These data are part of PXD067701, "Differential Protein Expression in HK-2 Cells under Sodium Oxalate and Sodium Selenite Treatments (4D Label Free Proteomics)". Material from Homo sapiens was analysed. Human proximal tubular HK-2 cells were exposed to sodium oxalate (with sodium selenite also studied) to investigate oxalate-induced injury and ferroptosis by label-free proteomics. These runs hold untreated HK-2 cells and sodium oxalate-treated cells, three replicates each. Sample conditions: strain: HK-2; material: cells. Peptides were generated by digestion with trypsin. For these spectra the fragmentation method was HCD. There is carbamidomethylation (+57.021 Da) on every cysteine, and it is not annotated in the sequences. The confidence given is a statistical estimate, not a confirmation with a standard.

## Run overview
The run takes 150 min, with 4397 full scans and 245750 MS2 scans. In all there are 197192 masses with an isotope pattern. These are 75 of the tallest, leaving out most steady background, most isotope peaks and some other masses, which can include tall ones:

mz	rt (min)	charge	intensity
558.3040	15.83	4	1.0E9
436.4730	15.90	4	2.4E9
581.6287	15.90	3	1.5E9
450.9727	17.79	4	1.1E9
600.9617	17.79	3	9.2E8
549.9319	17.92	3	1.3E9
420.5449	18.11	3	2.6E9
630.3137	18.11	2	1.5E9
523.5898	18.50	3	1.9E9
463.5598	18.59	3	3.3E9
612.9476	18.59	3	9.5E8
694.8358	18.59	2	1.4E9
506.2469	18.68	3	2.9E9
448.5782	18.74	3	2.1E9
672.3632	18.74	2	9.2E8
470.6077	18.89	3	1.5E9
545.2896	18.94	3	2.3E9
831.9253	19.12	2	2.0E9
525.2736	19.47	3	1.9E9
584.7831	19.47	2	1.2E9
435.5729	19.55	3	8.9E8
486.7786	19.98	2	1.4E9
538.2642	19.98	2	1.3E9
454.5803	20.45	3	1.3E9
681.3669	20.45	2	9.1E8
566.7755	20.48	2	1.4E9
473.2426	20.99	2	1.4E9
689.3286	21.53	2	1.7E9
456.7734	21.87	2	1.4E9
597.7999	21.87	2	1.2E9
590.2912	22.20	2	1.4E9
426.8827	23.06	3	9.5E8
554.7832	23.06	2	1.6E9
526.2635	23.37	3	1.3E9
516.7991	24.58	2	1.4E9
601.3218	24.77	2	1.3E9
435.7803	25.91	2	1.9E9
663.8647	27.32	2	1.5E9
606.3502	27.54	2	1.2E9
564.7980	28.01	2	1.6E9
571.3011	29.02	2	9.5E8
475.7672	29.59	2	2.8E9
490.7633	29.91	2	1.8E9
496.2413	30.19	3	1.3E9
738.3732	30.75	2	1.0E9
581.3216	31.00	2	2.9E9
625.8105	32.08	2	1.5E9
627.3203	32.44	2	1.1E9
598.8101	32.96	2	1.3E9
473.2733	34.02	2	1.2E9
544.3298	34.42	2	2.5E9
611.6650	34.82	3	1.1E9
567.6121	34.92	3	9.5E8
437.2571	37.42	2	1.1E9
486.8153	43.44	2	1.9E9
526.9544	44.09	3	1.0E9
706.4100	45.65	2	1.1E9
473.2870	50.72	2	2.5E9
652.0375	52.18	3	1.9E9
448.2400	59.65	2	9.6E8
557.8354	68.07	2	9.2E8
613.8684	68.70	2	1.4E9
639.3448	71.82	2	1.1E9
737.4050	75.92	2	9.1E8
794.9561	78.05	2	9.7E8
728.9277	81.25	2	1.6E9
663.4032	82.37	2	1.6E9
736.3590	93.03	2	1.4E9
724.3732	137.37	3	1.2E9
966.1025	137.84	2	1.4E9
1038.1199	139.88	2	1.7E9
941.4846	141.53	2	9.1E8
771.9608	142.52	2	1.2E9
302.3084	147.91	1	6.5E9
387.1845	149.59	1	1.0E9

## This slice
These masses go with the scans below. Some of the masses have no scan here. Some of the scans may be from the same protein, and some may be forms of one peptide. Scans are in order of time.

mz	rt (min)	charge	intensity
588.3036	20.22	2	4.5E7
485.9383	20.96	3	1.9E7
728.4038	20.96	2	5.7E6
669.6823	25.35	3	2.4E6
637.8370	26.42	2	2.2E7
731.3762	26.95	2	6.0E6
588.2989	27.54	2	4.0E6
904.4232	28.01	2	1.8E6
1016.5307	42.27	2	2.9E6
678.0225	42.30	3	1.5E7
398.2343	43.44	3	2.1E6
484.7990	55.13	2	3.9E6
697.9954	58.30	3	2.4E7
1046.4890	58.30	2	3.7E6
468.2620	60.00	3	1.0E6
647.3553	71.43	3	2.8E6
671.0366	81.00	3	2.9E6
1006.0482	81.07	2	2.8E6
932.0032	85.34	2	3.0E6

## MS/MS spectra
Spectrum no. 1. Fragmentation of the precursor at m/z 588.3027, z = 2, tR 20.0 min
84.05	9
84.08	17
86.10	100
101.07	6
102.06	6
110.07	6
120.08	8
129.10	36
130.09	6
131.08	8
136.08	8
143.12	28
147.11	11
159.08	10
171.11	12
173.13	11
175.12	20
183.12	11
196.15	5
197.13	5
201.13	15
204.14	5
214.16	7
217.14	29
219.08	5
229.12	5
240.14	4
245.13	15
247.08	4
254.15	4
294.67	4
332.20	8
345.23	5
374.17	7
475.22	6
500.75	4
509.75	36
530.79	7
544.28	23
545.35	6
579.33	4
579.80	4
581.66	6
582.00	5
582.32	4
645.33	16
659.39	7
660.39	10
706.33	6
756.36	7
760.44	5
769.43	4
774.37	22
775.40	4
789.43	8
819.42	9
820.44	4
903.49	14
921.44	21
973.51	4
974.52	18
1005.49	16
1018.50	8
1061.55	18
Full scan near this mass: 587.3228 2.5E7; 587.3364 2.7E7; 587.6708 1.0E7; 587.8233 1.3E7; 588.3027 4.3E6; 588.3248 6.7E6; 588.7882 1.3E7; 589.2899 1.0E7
Leading candidate: AVGELTDEDVK
How sure: 0.70
Could also be: anything else (prob. 0.30)
From: DNA replication licensing factor MCM2 (MCM2, P49736), if the peptide is right
Interpreted peaks:
84.05	9	immonium E-H2O
84.08	17	immonium K-NH3
86.10	100	immonium L/I
101.07	6	?
102.06	6	immonium E
110.07	6	?
120.08	8	?
129.10	36	y1-H2O
130.09	6	y1-NH3
131.08	8	?
136.08	8	?
143.12	28	a2
147.11	11	y1
159.08	10	?
171.11	12	b2
173.13	11	?
175.12	20	?
183.12	11	?
196.15	5	?
197.13	5	?
201.13	15	?
204.14	5	?
214.16	7	?
217.14	29	?
219.08	5	?
229.12	5	?
240.14	4	?
245.13	15	?
247.08	4	?
254.15	4	?
294.67	4	?
332.20	8	?
345.23	5	?
374.17	7	?
475.22	6	?
500.75	4	?
509.75	36	?
530.79	7	?
544.28	23	?
545.35	6	?
579.33	4	?
579.80	4	?
581.66	6	?
582.00	5	?
582.32	4	?
645.33	16	?
659.39	7	?
660.39	10	?
706.33	6	y6
756.36	7	?
760.44	5	?
769.43	4	?
774.37	22	?
775.40	4	?
789.43	8	?
819.42	9	y7
820.44	4	?
903.49	14	?
921.44	21	?
973.51	4	?
974.52	18	?
1005.49	16	y9
1018.50	8	?
1061.55	18	?

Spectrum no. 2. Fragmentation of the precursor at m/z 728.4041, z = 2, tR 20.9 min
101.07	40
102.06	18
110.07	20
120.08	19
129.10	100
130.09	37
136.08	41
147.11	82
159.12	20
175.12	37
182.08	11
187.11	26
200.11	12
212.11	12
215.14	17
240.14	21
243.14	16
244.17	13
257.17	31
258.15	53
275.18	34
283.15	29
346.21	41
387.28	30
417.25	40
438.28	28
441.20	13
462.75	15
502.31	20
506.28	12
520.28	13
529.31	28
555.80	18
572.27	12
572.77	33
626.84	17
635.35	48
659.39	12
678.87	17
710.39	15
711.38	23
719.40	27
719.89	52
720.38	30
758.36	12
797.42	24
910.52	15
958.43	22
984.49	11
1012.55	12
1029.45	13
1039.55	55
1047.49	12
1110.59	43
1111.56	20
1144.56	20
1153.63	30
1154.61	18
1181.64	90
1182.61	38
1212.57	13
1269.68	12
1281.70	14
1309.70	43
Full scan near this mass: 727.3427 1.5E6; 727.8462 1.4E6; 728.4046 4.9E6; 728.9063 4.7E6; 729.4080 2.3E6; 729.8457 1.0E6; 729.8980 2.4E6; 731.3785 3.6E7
Leading candidate: VSPDRLELEAAQK
How sure: 0.99
From: Importin subunit beta-1 (KPNB1, Q14974)
Interpreted peaks:
101.07	40	immonium Q
102.06	18	immonium E
110.07	20	?
120.08	19	?
129.10	100	y1-H2O
130.09	37	y1-NH3
136.08	41	?
147.11	82	y1
159.12	20	a2
175.12	37	?
182.08	11	?
187.11	26	b2
200.11	12	internal-AQ
212.11	12	?
215.14	17	?
240.14	21	?
243.14	16	?
244.17	13	?
257.17	31	y2-H2O
258.15	53	y2-NH3
275.18	34	y2
283.15	29	?
346.21	41	y3
387.28	30	?
417.25	40	y4
438.28	28	?
441.20	13	?
462.75	15	?
502.31	20	?
506.28	12	?
520.28	13	b9++
529.31	28	y9++
555.80	18	b10++
572.27	12	?
572.77	33	?
626.84	17	y11-NH3++
635.35	48	y11++
659.39	12	y6
678.87	17	y12++
710.39	15	?
711.38	23	?
719.40	27	prec-H2O++
719.89	52	prec-NH3++
720.38	30	?
758.36	12	?
797.42	24	b7
910.52	15	?
958.43	22	?
984.49	11	?
1012.55	12	?
1029.45	13	?
1039.55	55	b9
1047.49	12	?
1110.59	43	b10
1111.56	20	?
1144.56	20	?
1153.63	30	?
1154.61	18	?
1181.64	90	b11
1182.61	38	?
1212.57	13	?
1269.68	12	?
1281.70	14	a12
1309.70	43	b12

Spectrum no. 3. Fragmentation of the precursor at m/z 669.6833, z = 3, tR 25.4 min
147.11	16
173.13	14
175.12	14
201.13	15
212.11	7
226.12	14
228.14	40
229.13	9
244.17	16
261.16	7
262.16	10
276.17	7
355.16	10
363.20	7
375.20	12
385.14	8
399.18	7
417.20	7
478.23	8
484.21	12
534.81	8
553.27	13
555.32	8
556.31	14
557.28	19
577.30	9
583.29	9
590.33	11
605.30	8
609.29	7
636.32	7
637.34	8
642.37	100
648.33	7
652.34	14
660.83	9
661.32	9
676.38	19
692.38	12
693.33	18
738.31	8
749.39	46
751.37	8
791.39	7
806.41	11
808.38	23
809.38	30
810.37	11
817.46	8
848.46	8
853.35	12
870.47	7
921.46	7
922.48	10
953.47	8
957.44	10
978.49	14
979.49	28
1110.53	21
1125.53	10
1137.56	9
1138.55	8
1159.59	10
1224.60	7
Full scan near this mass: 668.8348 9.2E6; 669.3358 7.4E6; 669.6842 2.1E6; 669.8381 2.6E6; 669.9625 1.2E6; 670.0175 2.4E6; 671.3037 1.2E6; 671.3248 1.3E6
Leading candidate: VKEGYVPQEEVPVYENK
How sure: 0.99
From: Partner of Y14 and mago (PYM1, Q9BRP8)
Interpreted peaks:
147.11	16	y1
173.13	14	?
175.12	14	?
201.13	15	?
212.11	7	?
226.12	14	?
228.14	40	?
229.13	9	?
244.17	16	?
261.16	7	y2
262.16	10	?
276.17	7	?
355.16	10	?
363.20	7	?
375.20	12	y6++
385.14	8	?
399.18	7	?
417.20	7	?
478.23	8	?
484.21	12	?
534.81	8	?
553.27	13	y4
555.32	8	?
556.31	14	?
557.28	19	?
577.30	9	?
583.29	9	?
590.33	11	?
605.30	8	?
609.29	7	?
636.32	7	?
637.34	8	?
642.37	100	?
648.33	7	?
652.34	14	y5
660.83	9	?
661.32	9	?
676.38	19	b6
692.38	12	?
693.33	18	?
738.31	8	?
749.39	46	y6
751.37	8	?
791.39	7	?
806.41	11	?
808.38	23	?
809.38	30	?
810.37	11	?
817.46	8	?
848.46	8	y7
853.35	12	?
870.47	7	?
921.46	7	?
922.48	10	?
953.47	8	?
957.44	10	?
978.49	14	?
979.49	28	?
1110.53	21	?
1125.53	10	?
1137.56	9	?
1138.55	8	?
1159.59	10	b10
1224.60	7	?

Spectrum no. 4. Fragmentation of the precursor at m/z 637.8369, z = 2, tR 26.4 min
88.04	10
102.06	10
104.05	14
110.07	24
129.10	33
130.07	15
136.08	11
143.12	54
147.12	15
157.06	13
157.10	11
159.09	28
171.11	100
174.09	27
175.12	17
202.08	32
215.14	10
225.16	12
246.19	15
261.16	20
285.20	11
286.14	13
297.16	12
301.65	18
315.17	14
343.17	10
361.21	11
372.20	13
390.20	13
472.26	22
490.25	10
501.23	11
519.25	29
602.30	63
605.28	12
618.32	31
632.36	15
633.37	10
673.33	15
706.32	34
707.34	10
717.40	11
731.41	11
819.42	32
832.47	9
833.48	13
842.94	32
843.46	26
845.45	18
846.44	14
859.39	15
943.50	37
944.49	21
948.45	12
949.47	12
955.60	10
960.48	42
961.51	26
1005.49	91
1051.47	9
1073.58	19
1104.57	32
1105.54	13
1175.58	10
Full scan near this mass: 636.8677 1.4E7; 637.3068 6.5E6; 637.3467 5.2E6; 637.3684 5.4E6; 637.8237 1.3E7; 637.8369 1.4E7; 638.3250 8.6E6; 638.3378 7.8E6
Leading candidate: VAVGELTDEDVK
How sure: 0.99
From: DNA replication licensing factor MCM2 (MCM2, P49736)
Interpreted peaks:
88.04	10	immonium D
102.06	10	immonium E
104.05	14	?
110.07	24	?
129.10	33	y1-H2O
130.07	15	?
136.08	11	?
143.12	54	a2
147.12	15	y1
157.06	13	?
157.10	11	?
159.09	28	?
171.11	100	b2
174.09	27	?
175.12	17	?
202.08	32	?
215.14	10	?
225.16	12	?
246.19	15	y2
261.16	20	?
285.20	11	?
286.14	13	internal-VGE
297.16	12	?
301.65	18	?
315.17	14	?
343.17	10	?
361.21	11	y3
372.20	13	?
390.20	13	?
472.26	22	?
490.25	10	y4
501.23	11	?
519.25	29	?
602.30	63	?
605.28	12	y5
618.32	31	?
632.36	15	?
633.37	10	?
673.33	15	?
706.32	34	y6
707.34	10	?
717.40	11	?
731.41	11	?
819.42	32	y7
832.47	9	?
833.48	13	?
842.94	32	?
843.46	26	?
845.45	18	?
846.44	14	?
859.39	15	?
943.50	37	?
944.49	21	?
948.45	12	y8
949.47	12	?
955.60	10	?
960.48	42	?
961.51	26	?
1005.49	91	y9
1051.47	9	?
1073.58	19	?
1104.57	32	y10
1105.54	13	?
1175.58	10	y11

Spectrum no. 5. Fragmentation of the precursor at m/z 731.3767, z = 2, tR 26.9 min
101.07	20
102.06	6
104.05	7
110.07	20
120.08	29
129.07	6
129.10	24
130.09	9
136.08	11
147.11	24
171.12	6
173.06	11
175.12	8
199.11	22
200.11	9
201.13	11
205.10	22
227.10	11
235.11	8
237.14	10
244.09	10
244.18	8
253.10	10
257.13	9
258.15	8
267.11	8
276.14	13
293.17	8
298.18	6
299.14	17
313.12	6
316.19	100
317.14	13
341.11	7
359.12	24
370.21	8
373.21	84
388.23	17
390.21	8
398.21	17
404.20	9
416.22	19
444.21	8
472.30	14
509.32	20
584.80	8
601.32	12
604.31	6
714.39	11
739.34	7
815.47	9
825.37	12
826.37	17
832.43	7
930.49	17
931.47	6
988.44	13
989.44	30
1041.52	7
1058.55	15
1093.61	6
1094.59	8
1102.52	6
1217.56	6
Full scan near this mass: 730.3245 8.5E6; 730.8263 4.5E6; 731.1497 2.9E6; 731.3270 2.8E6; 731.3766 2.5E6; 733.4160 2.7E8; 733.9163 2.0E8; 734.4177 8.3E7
Leading candidate: FGAQQDTIEVPEK
How sure: 0.99
From: DNA replication licensing factor MCM2 (MCM2, P49736)
Interpreted peaks:
101.07	20	immonium Q
102.06	6	immonium E
104.05	7	?
110.07	20	?
120.08	29	immonium F
129.07	6	?
129.10	24	y1-H2O
130.09	9	y1-NH3
136.08	11	?
147.11	24	y1
171.12	6	?
173.06	11	?
175.12	8	?
199.11	22	?
200.11	9	?
201.13	11	?
205.10	22	b2
227.10	11	?
235.11	8	?
237.14	10	?
244.09	10	?
244.18	8	?
253.10	10	?
257.13	9	internal-GAQ
258.15	8	?
267.11	8	?
276.14	13	?
293.17	8	?
298.18	6	?
299.14	17	?
313.12	6	?
316.19	100	?
317.14	13	?
341.11	7	?
359.12	24	?
370.21	8	?
373.21	84	y3
388.23	17	?
390.21	8	?
398.21	17	?
404.20	9	?
416.22	19	?
444.21	8	?
472.30	14	?
509.32	20	?
584.80	8	y10-H2O++
601.32	12	y5
604.31	6	?
714.39	11	?
739.34	7	?
815.47	9	y7
825.37	12	?
826.37	17	?
832.43	7	?
930.49	17	y8
931.47	6	?
988.44	13	?
989.44	30	?
1041.52	7	y9-NH3
1058.55	15	y9
1093.61	6	?
1094.59	8	?
1102.52	6	?
1217.56	6	?

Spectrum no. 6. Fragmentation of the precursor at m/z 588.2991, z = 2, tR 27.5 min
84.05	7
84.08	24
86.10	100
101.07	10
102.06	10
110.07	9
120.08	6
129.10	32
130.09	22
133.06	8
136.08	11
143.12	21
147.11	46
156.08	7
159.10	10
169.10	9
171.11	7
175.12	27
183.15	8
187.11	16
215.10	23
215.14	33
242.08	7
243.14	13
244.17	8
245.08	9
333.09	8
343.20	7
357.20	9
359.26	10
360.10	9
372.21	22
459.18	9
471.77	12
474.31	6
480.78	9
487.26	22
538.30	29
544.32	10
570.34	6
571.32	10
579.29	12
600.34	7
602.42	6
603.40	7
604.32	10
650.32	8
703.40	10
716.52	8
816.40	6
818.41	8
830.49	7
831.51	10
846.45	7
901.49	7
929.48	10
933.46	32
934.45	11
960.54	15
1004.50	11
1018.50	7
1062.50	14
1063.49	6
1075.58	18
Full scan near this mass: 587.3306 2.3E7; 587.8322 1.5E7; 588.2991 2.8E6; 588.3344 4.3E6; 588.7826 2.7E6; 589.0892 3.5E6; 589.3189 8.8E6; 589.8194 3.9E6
Leading candidate: IEDDVNMAIR
How sure: 0.99
From: DNA replication licensing factor MCM2 (MCM2, P49736)
Interpreted peaks:
84.05	7	immonium E-H2O
84.08	24	?
86.10	100	immonium L/I
101.07	10	?
102.06	10	immonium E
110.07	9	?
120.08	6	?
129.10	32	?
130.09	22	?
133.06	8	?
136.08	11	?
143.12	21	?
147.11	46	?
156.08	7	?
159.10	10	?
169.10	9	?
171.11	7	?
175.12	27	y1
183.15	8	?
187.11	16	?
215.10	23	?
215.14	33	a2
242.08	7	?
243.14	13	b2
244.17	8	?
245.08	9	?
333.09	8	?
343.20	7	?
357.20	9	?
359.26	10	?
360.10	9	?
372.21	22	?
459.18	9	internal-EDDV
471.77	12	?
474.31	6	?
480.78	9	?
487.26	22	?
538.30	29	?
544.32	10	?
570.34	6	?
571.32	10	?
579.29	12	prec-H2O++
600.34	7	?
602.42	6	?
603.40	7	?
604.32	10	y5
650.32	8	?
703.40	10	y6
716.52	8	?
816.40	6	?
818.41	8	y7
830.49	7	?
831.51	10	?
846.45	7	?
901.49	7	?
929.48	10	?
933.46	32	y8
934.45	11	?
960.54	15	?
1004.50	11	?
1018.50	7	?
1062.50	14	y9
1063.49	6	?
1075.58	18	?

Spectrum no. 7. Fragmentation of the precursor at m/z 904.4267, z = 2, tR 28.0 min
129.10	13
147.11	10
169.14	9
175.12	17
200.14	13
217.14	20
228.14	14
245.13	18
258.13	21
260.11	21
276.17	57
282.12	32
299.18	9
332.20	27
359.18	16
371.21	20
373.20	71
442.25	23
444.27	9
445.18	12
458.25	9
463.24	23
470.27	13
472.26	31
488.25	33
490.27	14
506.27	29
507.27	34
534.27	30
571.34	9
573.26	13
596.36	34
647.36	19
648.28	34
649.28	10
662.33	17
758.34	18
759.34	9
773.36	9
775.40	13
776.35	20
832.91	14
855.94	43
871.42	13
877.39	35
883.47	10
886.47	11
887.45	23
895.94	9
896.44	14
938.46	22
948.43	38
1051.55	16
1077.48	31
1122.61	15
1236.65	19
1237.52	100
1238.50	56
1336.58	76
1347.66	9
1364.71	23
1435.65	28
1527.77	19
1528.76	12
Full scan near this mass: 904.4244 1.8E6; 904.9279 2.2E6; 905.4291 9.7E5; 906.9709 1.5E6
Leading candidate: IMQVVCEATQCPDTR
How sure: 0.99
From: Importin subunit beta-1 (KPNB1, Q14974)
Interpreted peaks:
129.10	13	?
147.11	10	?
169.14	9	?
175.12	17	y1
200.14	13	?
217.14	20	a2
228.14	14	?
245.13	18	b2
258.13	21	?
260.11	21	?
276.17	57	y2
282.12	32	?
299.18	9	?
332.20	27	?
359.18	16	internal-MQV
371.21	20	?
373.20	71	b3
442.25	23	?
444.27	9	a4
445.18	12	?
458.25	9	internal-MQVV
463.24	23	?
470.27	13	?
472.26	31	b4
488.25	33	y4
490.27	14	?
506.27	29	?
507.27	34	?
534.27	30	?
571.34	9	b5
573.26	13	?
596.36	34	?
647.36	19	?
648.28	34	y5
649.28	10	?
662.33	17	?
758.34	18	y6-H2O
759.34	9	?
773.36	9	y13-H2O++
775.40	13	?
776.35	20	y6
832.91	14	?
855.94	43	?
871.42	13	?
877.39	35	y7
883.47	10	?
886.47	11	?
887.45	23	?
895.94	9	?
896.44	14	?
938.46	22	?
948.43	38	y8
1051.55	16	?
1077.48	31	y9
1122.61	15	?
1236.65	19	?
1237.52	100	y10
1238.50	56	?
1336.58	76	y11
1347.66	9	?
1364.71	23	?
1435.65	28	y12
1527.77	19	?
1528.76	12	?

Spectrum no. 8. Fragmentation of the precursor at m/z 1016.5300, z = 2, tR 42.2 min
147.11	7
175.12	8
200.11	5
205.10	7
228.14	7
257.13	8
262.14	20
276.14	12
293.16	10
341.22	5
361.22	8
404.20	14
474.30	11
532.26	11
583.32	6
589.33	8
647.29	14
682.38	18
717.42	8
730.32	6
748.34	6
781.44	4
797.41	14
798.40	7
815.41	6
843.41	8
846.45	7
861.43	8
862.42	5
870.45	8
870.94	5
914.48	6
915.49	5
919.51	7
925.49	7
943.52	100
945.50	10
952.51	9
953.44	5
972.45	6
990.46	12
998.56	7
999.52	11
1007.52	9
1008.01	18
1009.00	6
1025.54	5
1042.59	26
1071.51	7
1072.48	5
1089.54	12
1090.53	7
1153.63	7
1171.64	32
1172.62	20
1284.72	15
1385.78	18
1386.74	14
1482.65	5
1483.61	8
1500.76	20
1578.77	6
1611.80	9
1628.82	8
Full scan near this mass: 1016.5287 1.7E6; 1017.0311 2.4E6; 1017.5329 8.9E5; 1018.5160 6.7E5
Relative to scan 5, the neutral mass is about 570.31 Da heavier. The peaks in common include scan 5's b2 and y1. Shifted by that mass: that scan's y3 to 943.52 (y8 here), y5 to 1171.64 (y10 here), y7 to 1385.78 (y12 here), y8 to 1500.76 (y13 here).
Leading candidate: FGAQQDTIEVPEKDLVDK
How sure: 0.99
From: DNA replication licensing factor MCM2 (MCM2, P49736)
Interpreted peaks:
147.11	7	y1
175.12	8	?
200.11	5	internal-AQ
205.10	7	b2
228.14	7	?
257.13	8	internal-QQ
262.14	20	y2
276.14	12	b3
293.16	10	?
341.22	5	?
361.22	8	y3
404.20	14	b4
474.30	11	y4
532.26	11	b5
583.32	6	internal-PEKDL
589.33	8	y5
647.29	14	b6
682.38	18	internal-PEKDLV
717.42	8	y6
730.32	6	b7-H2O
748.34	6	b7
781.44	4	?
797.41	14	?
798.40	7	?
815.41	6	?
843.41	8	b8-H2O
846.45	7	y7
861.43	8	b8
862.42	5	?
870.45	8	y15-NH3++
870.94	5	?
914.48	6	y16++
915.49	5	?
919.51	7	?
925.49	7	y8-H2O
943.52	100	y8
945.50	10	?
952.51	9	?
953.44	5	?
972.45	6	b9-H2O
990.46	12	b9
998.56	7	?
999.52	11	?
1007.52	9	prec-H2O++
1008.01	18	prec-NH3++
1009.00	6	?
1025.54	5	y9-NH3
1042.59	26	y9
1071.51	7	b10-H2O
1072.48	5	b10-NH3
1089.54	12	b10
1090.53	7	?
1153.63	7	y10-H2O
1171.64	32	y10
1172.62	20	?
1284.72	15	y11
1385.78	18	y12
1386.74	14	?
1482.65	5	?
1483.61	8	?
1500.76	20	y13
1578.77	6	?
1611.80	9	y14-NH3
1628.82	8	?

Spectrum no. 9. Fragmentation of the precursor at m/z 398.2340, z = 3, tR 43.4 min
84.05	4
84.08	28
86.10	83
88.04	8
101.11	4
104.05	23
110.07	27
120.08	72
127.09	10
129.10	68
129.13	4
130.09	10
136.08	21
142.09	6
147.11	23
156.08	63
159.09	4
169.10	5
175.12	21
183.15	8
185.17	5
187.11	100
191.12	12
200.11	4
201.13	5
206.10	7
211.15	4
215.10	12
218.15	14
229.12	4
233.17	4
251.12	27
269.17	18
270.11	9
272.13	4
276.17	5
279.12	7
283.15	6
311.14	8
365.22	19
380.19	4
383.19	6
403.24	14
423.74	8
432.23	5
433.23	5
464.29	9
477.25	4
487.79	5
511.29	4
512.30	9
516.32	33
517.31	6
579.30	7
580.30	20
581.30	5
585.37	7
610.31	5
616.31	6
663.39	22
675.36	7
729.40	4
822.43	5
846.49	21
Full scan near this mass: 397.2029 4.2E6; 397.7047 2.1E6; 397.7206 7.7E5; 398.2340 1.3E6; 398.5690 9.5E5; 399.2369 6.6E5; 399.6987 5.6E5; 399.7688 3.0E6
Leading candidate: AFKPGDLVFAK
How sure: 0.99
From: Hepatoma-derived growth factor-related protein 2 (HDGFL2, Q7Z4V5)
Interpreted peaks:
84.05	4	?
84.08	28	immonium K-NH3
86.10	83	immonium L/I
88.04	8	immonium D
101.11	4	immonium K
104.05	23	?
110.07	27	?
120.08	72	immonium F
127.09	10	?
129.10	68	y1-H2O
129.13	4	?
130.09	10	y1-NH3
136.08	21	?
142.09	6	?
147.11	23	y1
156.08	63	?
159.09	4	?
169.10	5	?
175.12	21	?
183.15	8	?
185.17	5	?
187.11	100	?
191.12	12	a2
200.11	4	?
201.13	5	y2-NH3
206.10	7	?
211.15	4	?
215.10	12	?
218.15	14	y2
229.12	4	?
233.17	4	?
251.12	27	?
269.17	18	?
270.11	9	internal-PGD
272.13	4	?
276.17	5	?
279.12	7	?
283.15	6	?
311.14	8	?
365.22	19	y3
380.19	4	?
383.19	6	internal-PGDL
403.24	14	?
423.74	8	y8++
432.23	5	?
433.23	5	?
464.29	9	y4
477.25	4	?
487.79	5	y9++
511.29	4	?
512.30	9	?
516.32	33	?
517.31	6	?
579.30	7	?
580.30	20	?
581.30	5	?
585.37	7	?
610.31	5	?
616.31	6	b6
663.39	22	?
675.36	7	y6-NH3
729.40	4	b7
822.43	5	?
846.49	21	y8

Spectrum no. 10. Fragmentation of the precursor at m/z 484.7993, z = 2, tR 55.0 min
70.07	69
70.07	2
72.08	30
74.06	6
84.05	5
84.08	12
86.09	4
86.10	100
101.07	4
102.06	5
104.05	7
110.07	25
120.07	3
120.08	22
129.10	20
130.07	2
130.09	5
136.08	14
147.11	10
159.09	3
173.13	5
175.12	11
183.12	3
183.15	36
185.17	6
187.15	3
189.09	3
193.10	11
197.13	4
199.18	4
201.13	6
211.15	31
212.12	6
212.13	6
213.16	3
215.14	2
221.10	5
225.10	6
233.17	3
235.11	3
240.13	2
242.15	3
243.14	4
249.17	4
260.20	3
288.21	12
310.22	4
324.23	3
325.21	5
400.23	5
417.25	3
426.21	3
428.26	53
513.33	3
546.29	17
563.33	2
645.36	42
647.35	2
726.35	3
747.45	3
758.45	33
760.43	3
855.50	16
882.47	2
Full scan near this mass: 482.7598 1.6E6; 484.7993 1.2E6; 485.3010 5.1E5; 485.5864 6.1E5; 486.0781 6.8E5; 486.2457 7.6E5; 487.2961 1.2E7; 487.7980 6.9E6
Leading candidate: LPLVEELR
How sure: 0.99
From: DNA replication licensing factor MCM2 (MCM2, P49736)
Interpreted peaks:
70.07	69	immonium P
70.07	2	?
72.08	30	immonium V
74.06	6	?
84.05	5	immonium E-H2O
84.08	12	?
86.09	4	?
86.10	100	immonium L/I
101.07	4	?
102.06	5	immonium E
104.05	7	?
110.07	25	?
120.07	3	?
120.08	22	?
129.10	20	?
130.07	2	?
130.09	5	?
136.08	14	?
147.11	10	?
159.09	3	?
173.13	5	?
175.12	11	y1
183.12	3	?
183.15	36	a2
185.17	6	internal-LV-CO
187.15	3	?
189.09	3	?
193.10	11	?
197.13	4	?
199.18	4	?
201.13	6	?
211.15	31	b2
212.12	6	?
212.13	6	?
213.16	3	internal-LV
215.14	2	internal-EL-CO
221.10	5	?
225.10	6	?
233.17	3	?
235.11	3	?
240.13	2	?
242.15	3	?
243.14	4	internal-EL
249.17	4	?
260.20	3	?
288.21	12	y2
310.22	4	?
324.23	3	b3
325.21	5	?
400.23	5	?
417.25	3	y3
426.21	3	?
428.26	53	y7++
513.33	3	?
546.29	17	y4
563.33	2	?
645.36	42	y5
647.35	2	?
726.35	3	?
747.45	3	?
758.45	33	y6
760.43	3	?
855.50	16	y7
882.47	2	?

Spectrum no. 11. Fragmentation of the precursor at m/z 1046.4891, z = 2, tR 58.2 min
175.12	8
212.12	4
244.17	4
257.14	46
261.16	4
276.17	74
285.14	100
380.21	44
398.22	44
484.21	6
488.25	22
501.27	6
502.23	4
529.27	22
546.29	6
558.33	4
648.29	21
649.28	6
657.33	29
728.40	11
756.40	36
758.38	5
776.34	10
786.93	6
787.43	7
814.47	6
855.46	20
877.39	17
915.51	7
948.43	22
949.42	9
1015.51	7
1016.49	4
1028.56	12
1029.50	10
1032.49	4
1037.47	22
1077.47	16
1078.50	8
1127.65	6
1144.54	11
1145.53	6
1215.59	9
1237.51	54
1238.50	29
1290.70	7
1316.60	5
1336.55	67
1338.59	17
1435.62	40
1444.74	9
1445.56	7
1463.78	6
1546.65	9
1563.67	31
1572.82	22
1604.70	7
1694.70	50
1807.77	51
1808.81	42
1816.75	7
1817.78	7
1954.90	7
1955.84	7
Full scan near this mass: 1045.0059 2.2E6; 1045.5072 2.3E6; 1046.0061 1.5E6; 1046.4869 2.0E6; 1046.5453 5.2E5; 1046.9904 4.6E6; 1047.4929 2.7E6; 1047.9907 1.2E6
Compared with scan 7, the neutral mass is about 284.12 Da heavier. Recurring here: that scan's y2, y4, y5, y6, y7, y8, y9 and y10. Shifted by that mass: scan 7's b2 to 529.27 (b4 here), b3 to 657.33 (b5 here), b4 to 756.40 (b6 here), b5 to 855.46 (b7 here).
Leading candidate: HFIMQVVCEATQCPDTR
How sure: 0.99
From: Importin subunit beta-1 (KPNB1, Q14974)
Interpreted peaks:
175.12	8	y1
212.12	4	?
244.17	4	?
257.14	46	a2
261.16	4	internal-FI
276.17	74	y2
285.14	100	b2
380.21	44	b3-H2O
398.22	44	b3
484.21	6	?
488.25	22	y4
501.27	6	a4
502.23	4	?
529.27	22	b4
546.29	6	?
558.33	4	?
648.29	21	y5
649.28	6	?
657.33	29	b5
728.40	11	a6
756.40	36	b6
758.38	5	?
776.34	10	y6
786.93	6	?
787.43	7	?
814.47	6	?
855.46	20	b7
877.39	17	y7
915.51	7	?
948.43	22	y8
949.42	9	?
1015.51	7	b8
1016.49	4	?
1028.56	12	?
1029.50	10	?
1032.49	4	?
1037.47	22	prec-H2O++
1077.47	16	y9
1078.50	8	?
1127.65	6	?
1144.54	11	b9
1145.53	6	?
1215.59	9	b10
1237.51	54	y10
1238.50	29	?
1290.70	7	?
1316.60	5	b11
1336.55	67	y11
1338.59	17	?
1435.62	40	y12
1444.74	9	?
1445.56	7	?
1463.78	6	?
1546.65	9	?
1563.67	31	?
1572.82	22	?
1604.70	7	b13
1694.70	50	?
1807.77	51	?
1808.81	42	?
1816.75	7	?
1817.78	7	?
1954.90	7	y16
1955.84	7	?

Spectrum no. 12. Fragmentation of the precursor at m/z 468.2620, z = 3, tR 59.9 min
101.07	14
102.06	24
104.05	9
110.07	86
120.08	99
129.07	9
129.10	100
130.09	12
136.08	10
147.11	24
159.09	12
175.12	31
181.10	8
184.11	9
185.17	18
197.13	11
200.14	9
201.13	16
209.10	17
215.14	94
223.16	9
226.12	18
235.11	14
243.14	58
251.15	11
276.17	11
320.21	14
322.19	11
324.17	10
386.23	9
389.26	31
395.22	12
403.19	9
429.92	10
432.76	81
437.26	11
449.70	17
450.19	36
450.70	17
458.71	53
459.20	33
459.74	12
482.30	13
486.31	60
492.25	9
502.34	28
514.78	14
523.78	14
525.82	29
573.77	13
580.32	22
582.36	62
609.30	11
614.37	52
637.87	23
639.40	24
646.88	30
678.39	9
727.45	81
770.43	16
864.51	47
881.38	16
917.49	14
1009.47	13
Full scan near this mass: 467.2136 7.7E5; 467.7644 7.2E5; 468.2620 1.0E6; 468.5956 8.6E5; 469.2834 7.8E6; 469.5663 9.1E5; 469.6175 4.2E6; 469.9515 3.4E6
Leading candidate: DKLEFMHILTR
How sure: 0.99
From: Caspase-3 (CASP3, P42574)
Interpreted peaks:
101.07	14	?
102.06	24	immonium E
104.05	9	immonium M
110.07	86	immonium H
120.08	99	immonium F
129.07	9	?
129.10	100	?
130.09	12	?
136.08	10	?
147.11	24	?
159.09	12	?
175.12	31	y1
181.10	8	?
184.11	9	?
185.17	18	?
197.13	11	?
200.14	9	?
201.13	16	?
209.10	17	?
215.14	94	?
223.16	9	?
226.12	18	b2-H2O
235.11	14	?
243.14	58	?
251.15	11	?
276.17	11	y2
320.21	14	y5++
322.19	11	?
324.17	10	?
386.23	9	?
389.26	31	y3
395.22	12	?
403.19	9	?
429.92	10	y10+++
432.76	81	?
437.26	11	?
449.70	17	?
450.19	36	?
450.70	17	?
458.71	53	?
459.20	33	?
459.74	12	?
482.30	13	?
486.31	60	?
492.25	9	?
502.34	28	y4
514.78	14	y8-H2O++
523.78	14	y8++
525.82	29	?
573.77	13	?
580.32	22	y9++
582.36	62	?
609.30	11	?
614.37	52	?
637.87	23	?
639.40	24	y5
646.88	30	?
678.39	9	?
727.45	81	?
770.43	16	y6
864.51	47	?
881.38	16	?
917.49	14	y7
1009.47	13	?

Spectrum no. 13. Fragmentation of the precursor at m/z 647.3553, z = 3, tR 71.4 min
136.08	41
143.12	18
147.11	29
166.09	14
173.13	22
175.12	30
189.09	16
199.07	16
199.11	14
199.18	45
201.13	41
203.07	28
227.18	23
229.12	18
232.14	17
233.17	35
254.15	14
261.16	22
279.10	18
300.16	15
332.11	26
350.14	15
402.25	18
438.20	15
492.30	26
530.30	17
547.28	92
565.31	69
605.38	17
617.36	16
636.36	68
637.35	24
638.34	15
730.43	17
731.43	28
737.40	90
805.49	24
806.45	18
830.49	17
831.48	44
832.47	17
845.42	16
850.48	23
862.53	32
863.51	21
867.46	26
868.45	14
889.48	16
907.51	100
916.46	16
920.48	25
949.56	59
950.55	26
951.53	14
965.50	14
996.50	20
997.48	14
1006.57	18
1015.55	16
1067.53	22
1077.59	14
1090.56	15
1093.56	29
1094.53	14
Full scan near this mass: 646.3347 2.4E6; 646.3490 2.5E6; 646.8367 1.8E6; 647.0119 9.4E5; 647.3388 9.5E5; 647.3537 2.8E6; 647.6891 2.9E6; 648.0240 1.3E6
Leading candidate: IFTTGQGASAVGLTAYVQR
How sure: 0.99
From: DNA replication licensing factor MCM2 (MCM2, P49736)
Interpreted peaks:
136.08	41	immonium Y
143.12	18	?
147.11	29	?
166.09	14	?
173.13	22	?
175.12	30	y1
189.09	16	?
199.07	16	?
199.11	14	?
199.18	45	?
201.13	41	?
203.07	28	?
227.18	23	?
229.12	18	?
232.14	17	?
233.17	35	a2
254.15	14	?
261.16	22	b2
279.10	18	?
300.16	15	?
332.11	26	?
350.14	15	?
402.25	18	y3
438.20	15	?
492.30	26	?
530.30	17	y10-H2O++
547.28	92	?
565.31	69	y4
605.38	17	?
617.36	16	?
636.36	68	y5
637.35	24	?
638.34	15	y13-NH3++
730.43	17	?
731.43	28	?
737.40	90	y6
805.49	24	?
806.45	18	?
830.49	17	?
831.48	44	?
832.47	17	y7-H2O
845.42	16	b9-H2O
850.48	23	y7
862.53	32	?
863.51	21	?
867.46	26	?
868.45	14	?
889.48	16	?
907.51	100	y8
916.46	16	b10-H2O
920.48	25	?
949.56	59	?
950.55	26	?
951.53	14	?
965.50	14	?
996.50	20	?
997.48	14	?
1006.57	18	y9
1015.55	16	?
1067.53	22	?
1077.59	14	?
1090.56	15	b12
1093.56	29	?
1094.53	14	?

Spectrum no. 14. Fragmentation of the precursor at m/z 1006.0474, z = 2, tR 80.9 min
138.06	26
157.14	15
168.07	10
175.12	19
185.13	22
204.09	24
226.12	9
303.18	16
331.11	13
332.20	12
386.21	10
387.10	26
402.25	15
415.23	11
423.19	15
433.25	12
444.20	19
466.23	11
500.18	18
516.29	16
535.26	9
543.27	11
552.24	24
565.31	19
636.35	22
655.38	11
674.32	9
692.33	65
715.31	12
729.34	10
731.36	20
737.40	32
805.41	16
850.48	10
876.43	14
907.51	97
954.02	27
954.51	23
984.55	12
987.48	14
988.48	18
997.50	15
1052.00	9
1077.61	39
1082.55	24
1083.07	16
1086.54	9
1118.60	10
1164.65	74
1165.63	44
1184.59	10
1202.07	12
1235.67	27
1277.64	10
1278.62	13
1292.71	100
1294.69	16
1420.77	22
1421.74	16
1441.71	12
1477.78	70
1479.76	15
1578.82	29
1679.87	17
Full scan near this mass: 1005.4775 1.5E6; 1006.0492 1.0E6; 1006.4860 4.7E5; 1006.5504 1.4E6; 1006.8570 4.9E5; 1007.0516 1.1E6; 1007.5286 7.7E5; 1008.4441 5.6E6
Compared with scan 13, the neutral mass is about 71.04 Da heavier. Shared peaks include scan 13's y1, y3, y4, y5, y6, y7 and y8. Moved by the same mass: that scan's b2 to 332.20 (b3 here), y9 to 1077.61 (y10 here).
Leading candidate: AIFTTGQGASAVGLTAYVQR
How sure: 0.99
From: DNA replication licensing factor MCM2 (MCM2, P49736)
Interpreted peaks:
138.06	26	?
157.14	15	a2
168.07	10	?
175.12	19	y1
185.13	22	b2
204.09	24	?
226.12	9	?
303.18	16	y2
331.11	13	?
332.20	12	b3
386.21	10	?
387.10	26	?
402.25	15	y3
415.23	11	b4-H2O
423.19	15	?
433.25	12	b4
444.20	19	?
466.23	11	?
500.18	18	?
516.29	16	b5-H2O
535.26	9	?
543.27	11	?
552.24	24	?
565.31	19	y4
636.35	22	y5
655.38	11	?
674.32	9	?
692.33	65	?
715.31	12	?
729.34	10	?
731.36	20	?
737.40	32	y6
805.41	16	?
850.48	10	y7
876.43	14	?
907.51	97	y8
954.02	27	?
954.51	23	?
984.55	12	?
987.48	14	b11-H2O
988.48	18	b11-NH3
997.50	15	?
1052.00	9	?
1077.61	39	y10
1082.55	24	?
1083.07	16	?
1086.54	9	?
1118.60	10	?
1164.65	74	y11
1165.63	44	?
1184.59	10	?
1202.07	12	?
1235.67	27	y12
1277.64	10	?
1278.62	13	?
1292.71	100	y13
1294.69	16	?
1420.77	22	y14
1421.74	16	?
1441.71	12	?
1477.78	70	y15
1479.76	15	?
1578.82	29	y16
1679.87	17	y17

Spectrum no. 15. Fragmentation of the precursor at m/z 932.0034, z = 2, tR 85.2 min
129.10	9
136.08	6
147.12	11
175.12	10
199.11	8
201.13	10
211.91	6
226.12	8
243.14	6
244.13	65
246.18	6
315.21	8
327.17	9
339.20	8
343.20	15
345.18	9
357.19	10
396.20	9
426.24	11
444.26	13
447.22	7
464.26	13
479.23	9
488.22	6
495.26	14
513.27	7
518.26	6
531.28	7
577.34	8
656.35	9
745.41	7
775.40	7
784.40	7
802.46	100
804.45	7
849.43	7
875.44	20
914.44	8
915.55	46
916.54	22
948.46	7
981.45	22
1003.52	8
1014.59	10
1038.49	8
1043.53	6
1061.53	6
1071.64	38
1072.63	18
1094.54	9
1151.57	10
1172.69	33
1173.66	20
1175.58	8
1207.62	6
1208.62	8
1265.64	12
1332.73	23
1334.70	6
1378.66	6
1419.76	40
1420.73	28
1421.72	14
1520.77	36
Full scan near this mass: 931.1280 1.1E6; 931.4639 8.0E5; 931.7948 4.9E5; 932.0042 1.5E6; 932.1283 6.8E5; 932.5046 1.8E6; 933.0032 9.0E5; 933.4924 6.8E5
Leading candidate: SGVVTSCTGVLPQLSMVK
How sure: 0.99
From: DNA replication licensing factor MCM2 (MCM2, P49736)
Interpreted peaks:
129.10	9	y1-H2O
136.08	6	?
147.12	11	y1
175.12	10	?
199.11	8	?
201.13	10	internal-VT
211.91	6	?
226.12	8	b3-H2O
243.14	6	?
244.13	65	b3
246.18	6	y2
315.21	8	a4
327.17	9	?
339.20	8	internal-LPQ
343.20	15	b4
345.18	9	?
357.19	10	?
396.20	9	?
426.24	11	b5-H2O
444.26	13	b5
447.22	7	y4-NH3
464.26	13	y4
479.23	9	?
488.22	6	?
495.26	14	?
513.27	7	b6-H2O
518.26	6	?
531.28	7	b6
577.34	8	y5
656.35	9	?
745.41	7	?
775.40	7	?
784.40	7	?
802.46	100	y7
804.45	7	?
849.43	7	?
875.44	20	?
914.44	8	?
915.55	46	y8
916.54	22	?
948.46	7	b10
981.45	22	?
1003.52	8	?
1014.59	10	y9
1038.49	8	?
1043.53	6	b11-H2O
1061.53	6	b11
1071.64	38	y10
1072.63	18	?
1094.54	9	?
1151.57	10	?
1172.69	33	y11
1173.66	20	?
1175.58	8	?
1207.62	6	?
1208.62	8	?
1265.64	12	?
1332.73	23	y12
1334.70	6	?
1378.66	6	?
1419.76	40	y13
1420.73	28	?
1421.72	14	?
1520.77	36	y14

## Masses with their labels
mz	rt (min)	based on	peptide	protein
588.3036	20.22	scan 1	AVGELTDEDVK (uncertain)	MCM2, if the peptide is right
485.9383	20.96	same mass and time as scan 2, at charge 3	VSPDRLELEAAQK	KPNB1
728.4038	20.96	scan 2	VSPDRLELEAAQK	KPNB1
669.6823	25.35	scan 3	VKEGYVPQEEVPVYENK	PYM1
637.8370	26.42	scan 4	VAVGELTDEDVK	MCM2
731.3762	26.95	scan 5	FGAQQDTIEVPEK	MCM2
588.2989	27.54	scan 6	IEDDVNMAIR	MCM2
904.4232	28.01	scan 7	IMQVVCEATQCPDTR	KPNB1
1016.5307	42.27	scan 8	FGAQQDTIEVPEKDLVDK	MCM2
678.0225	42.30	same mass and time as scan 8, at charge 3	FGAQQDTIEVPEKDLVDK	MCM2
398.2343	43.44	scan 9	AFKPGDLVFAK	HDGFL2
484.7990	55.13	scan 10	LPLVEELR	MCM2
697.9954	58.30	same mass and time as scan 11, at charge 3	HFIMQVVCEATQCPDTR	KPNB1
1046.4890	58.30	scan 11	HFIMQVVCEATQCPDTR	KPNB1
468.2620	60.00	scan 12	DKLEFMHILTR	CASP3
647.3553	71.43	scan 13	IFTTGQGASAVGLTAYVQR	MCM2
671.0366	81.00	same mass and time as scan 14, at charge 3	AIFTTGQGASAVGLTAYVQR	MCM2
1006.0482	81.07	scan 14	AIFTTGQGASAVGLTAYVQR	MCM2
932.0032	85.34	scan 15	SGVVTSCTGVLPQLSMVK	MCM2

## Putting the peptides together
- Scans 2, 7 and 11: 3 peptides of Importin subunit beta-1 (KPNB1, Q14974). These scans cover residues 11-23 and 216-232 of its 876 residues.
- Scans 4, 5, 6, 8, 10, 13, 14 and 15: 8 peptides of DNA replication licensing factor MCM2 (MCM2, P49736). These scans cover residues 288-295, 309-326, 451-462, 543-562, 787-796 and 851-868 of its 904 residues. Scan 1 may belong here too.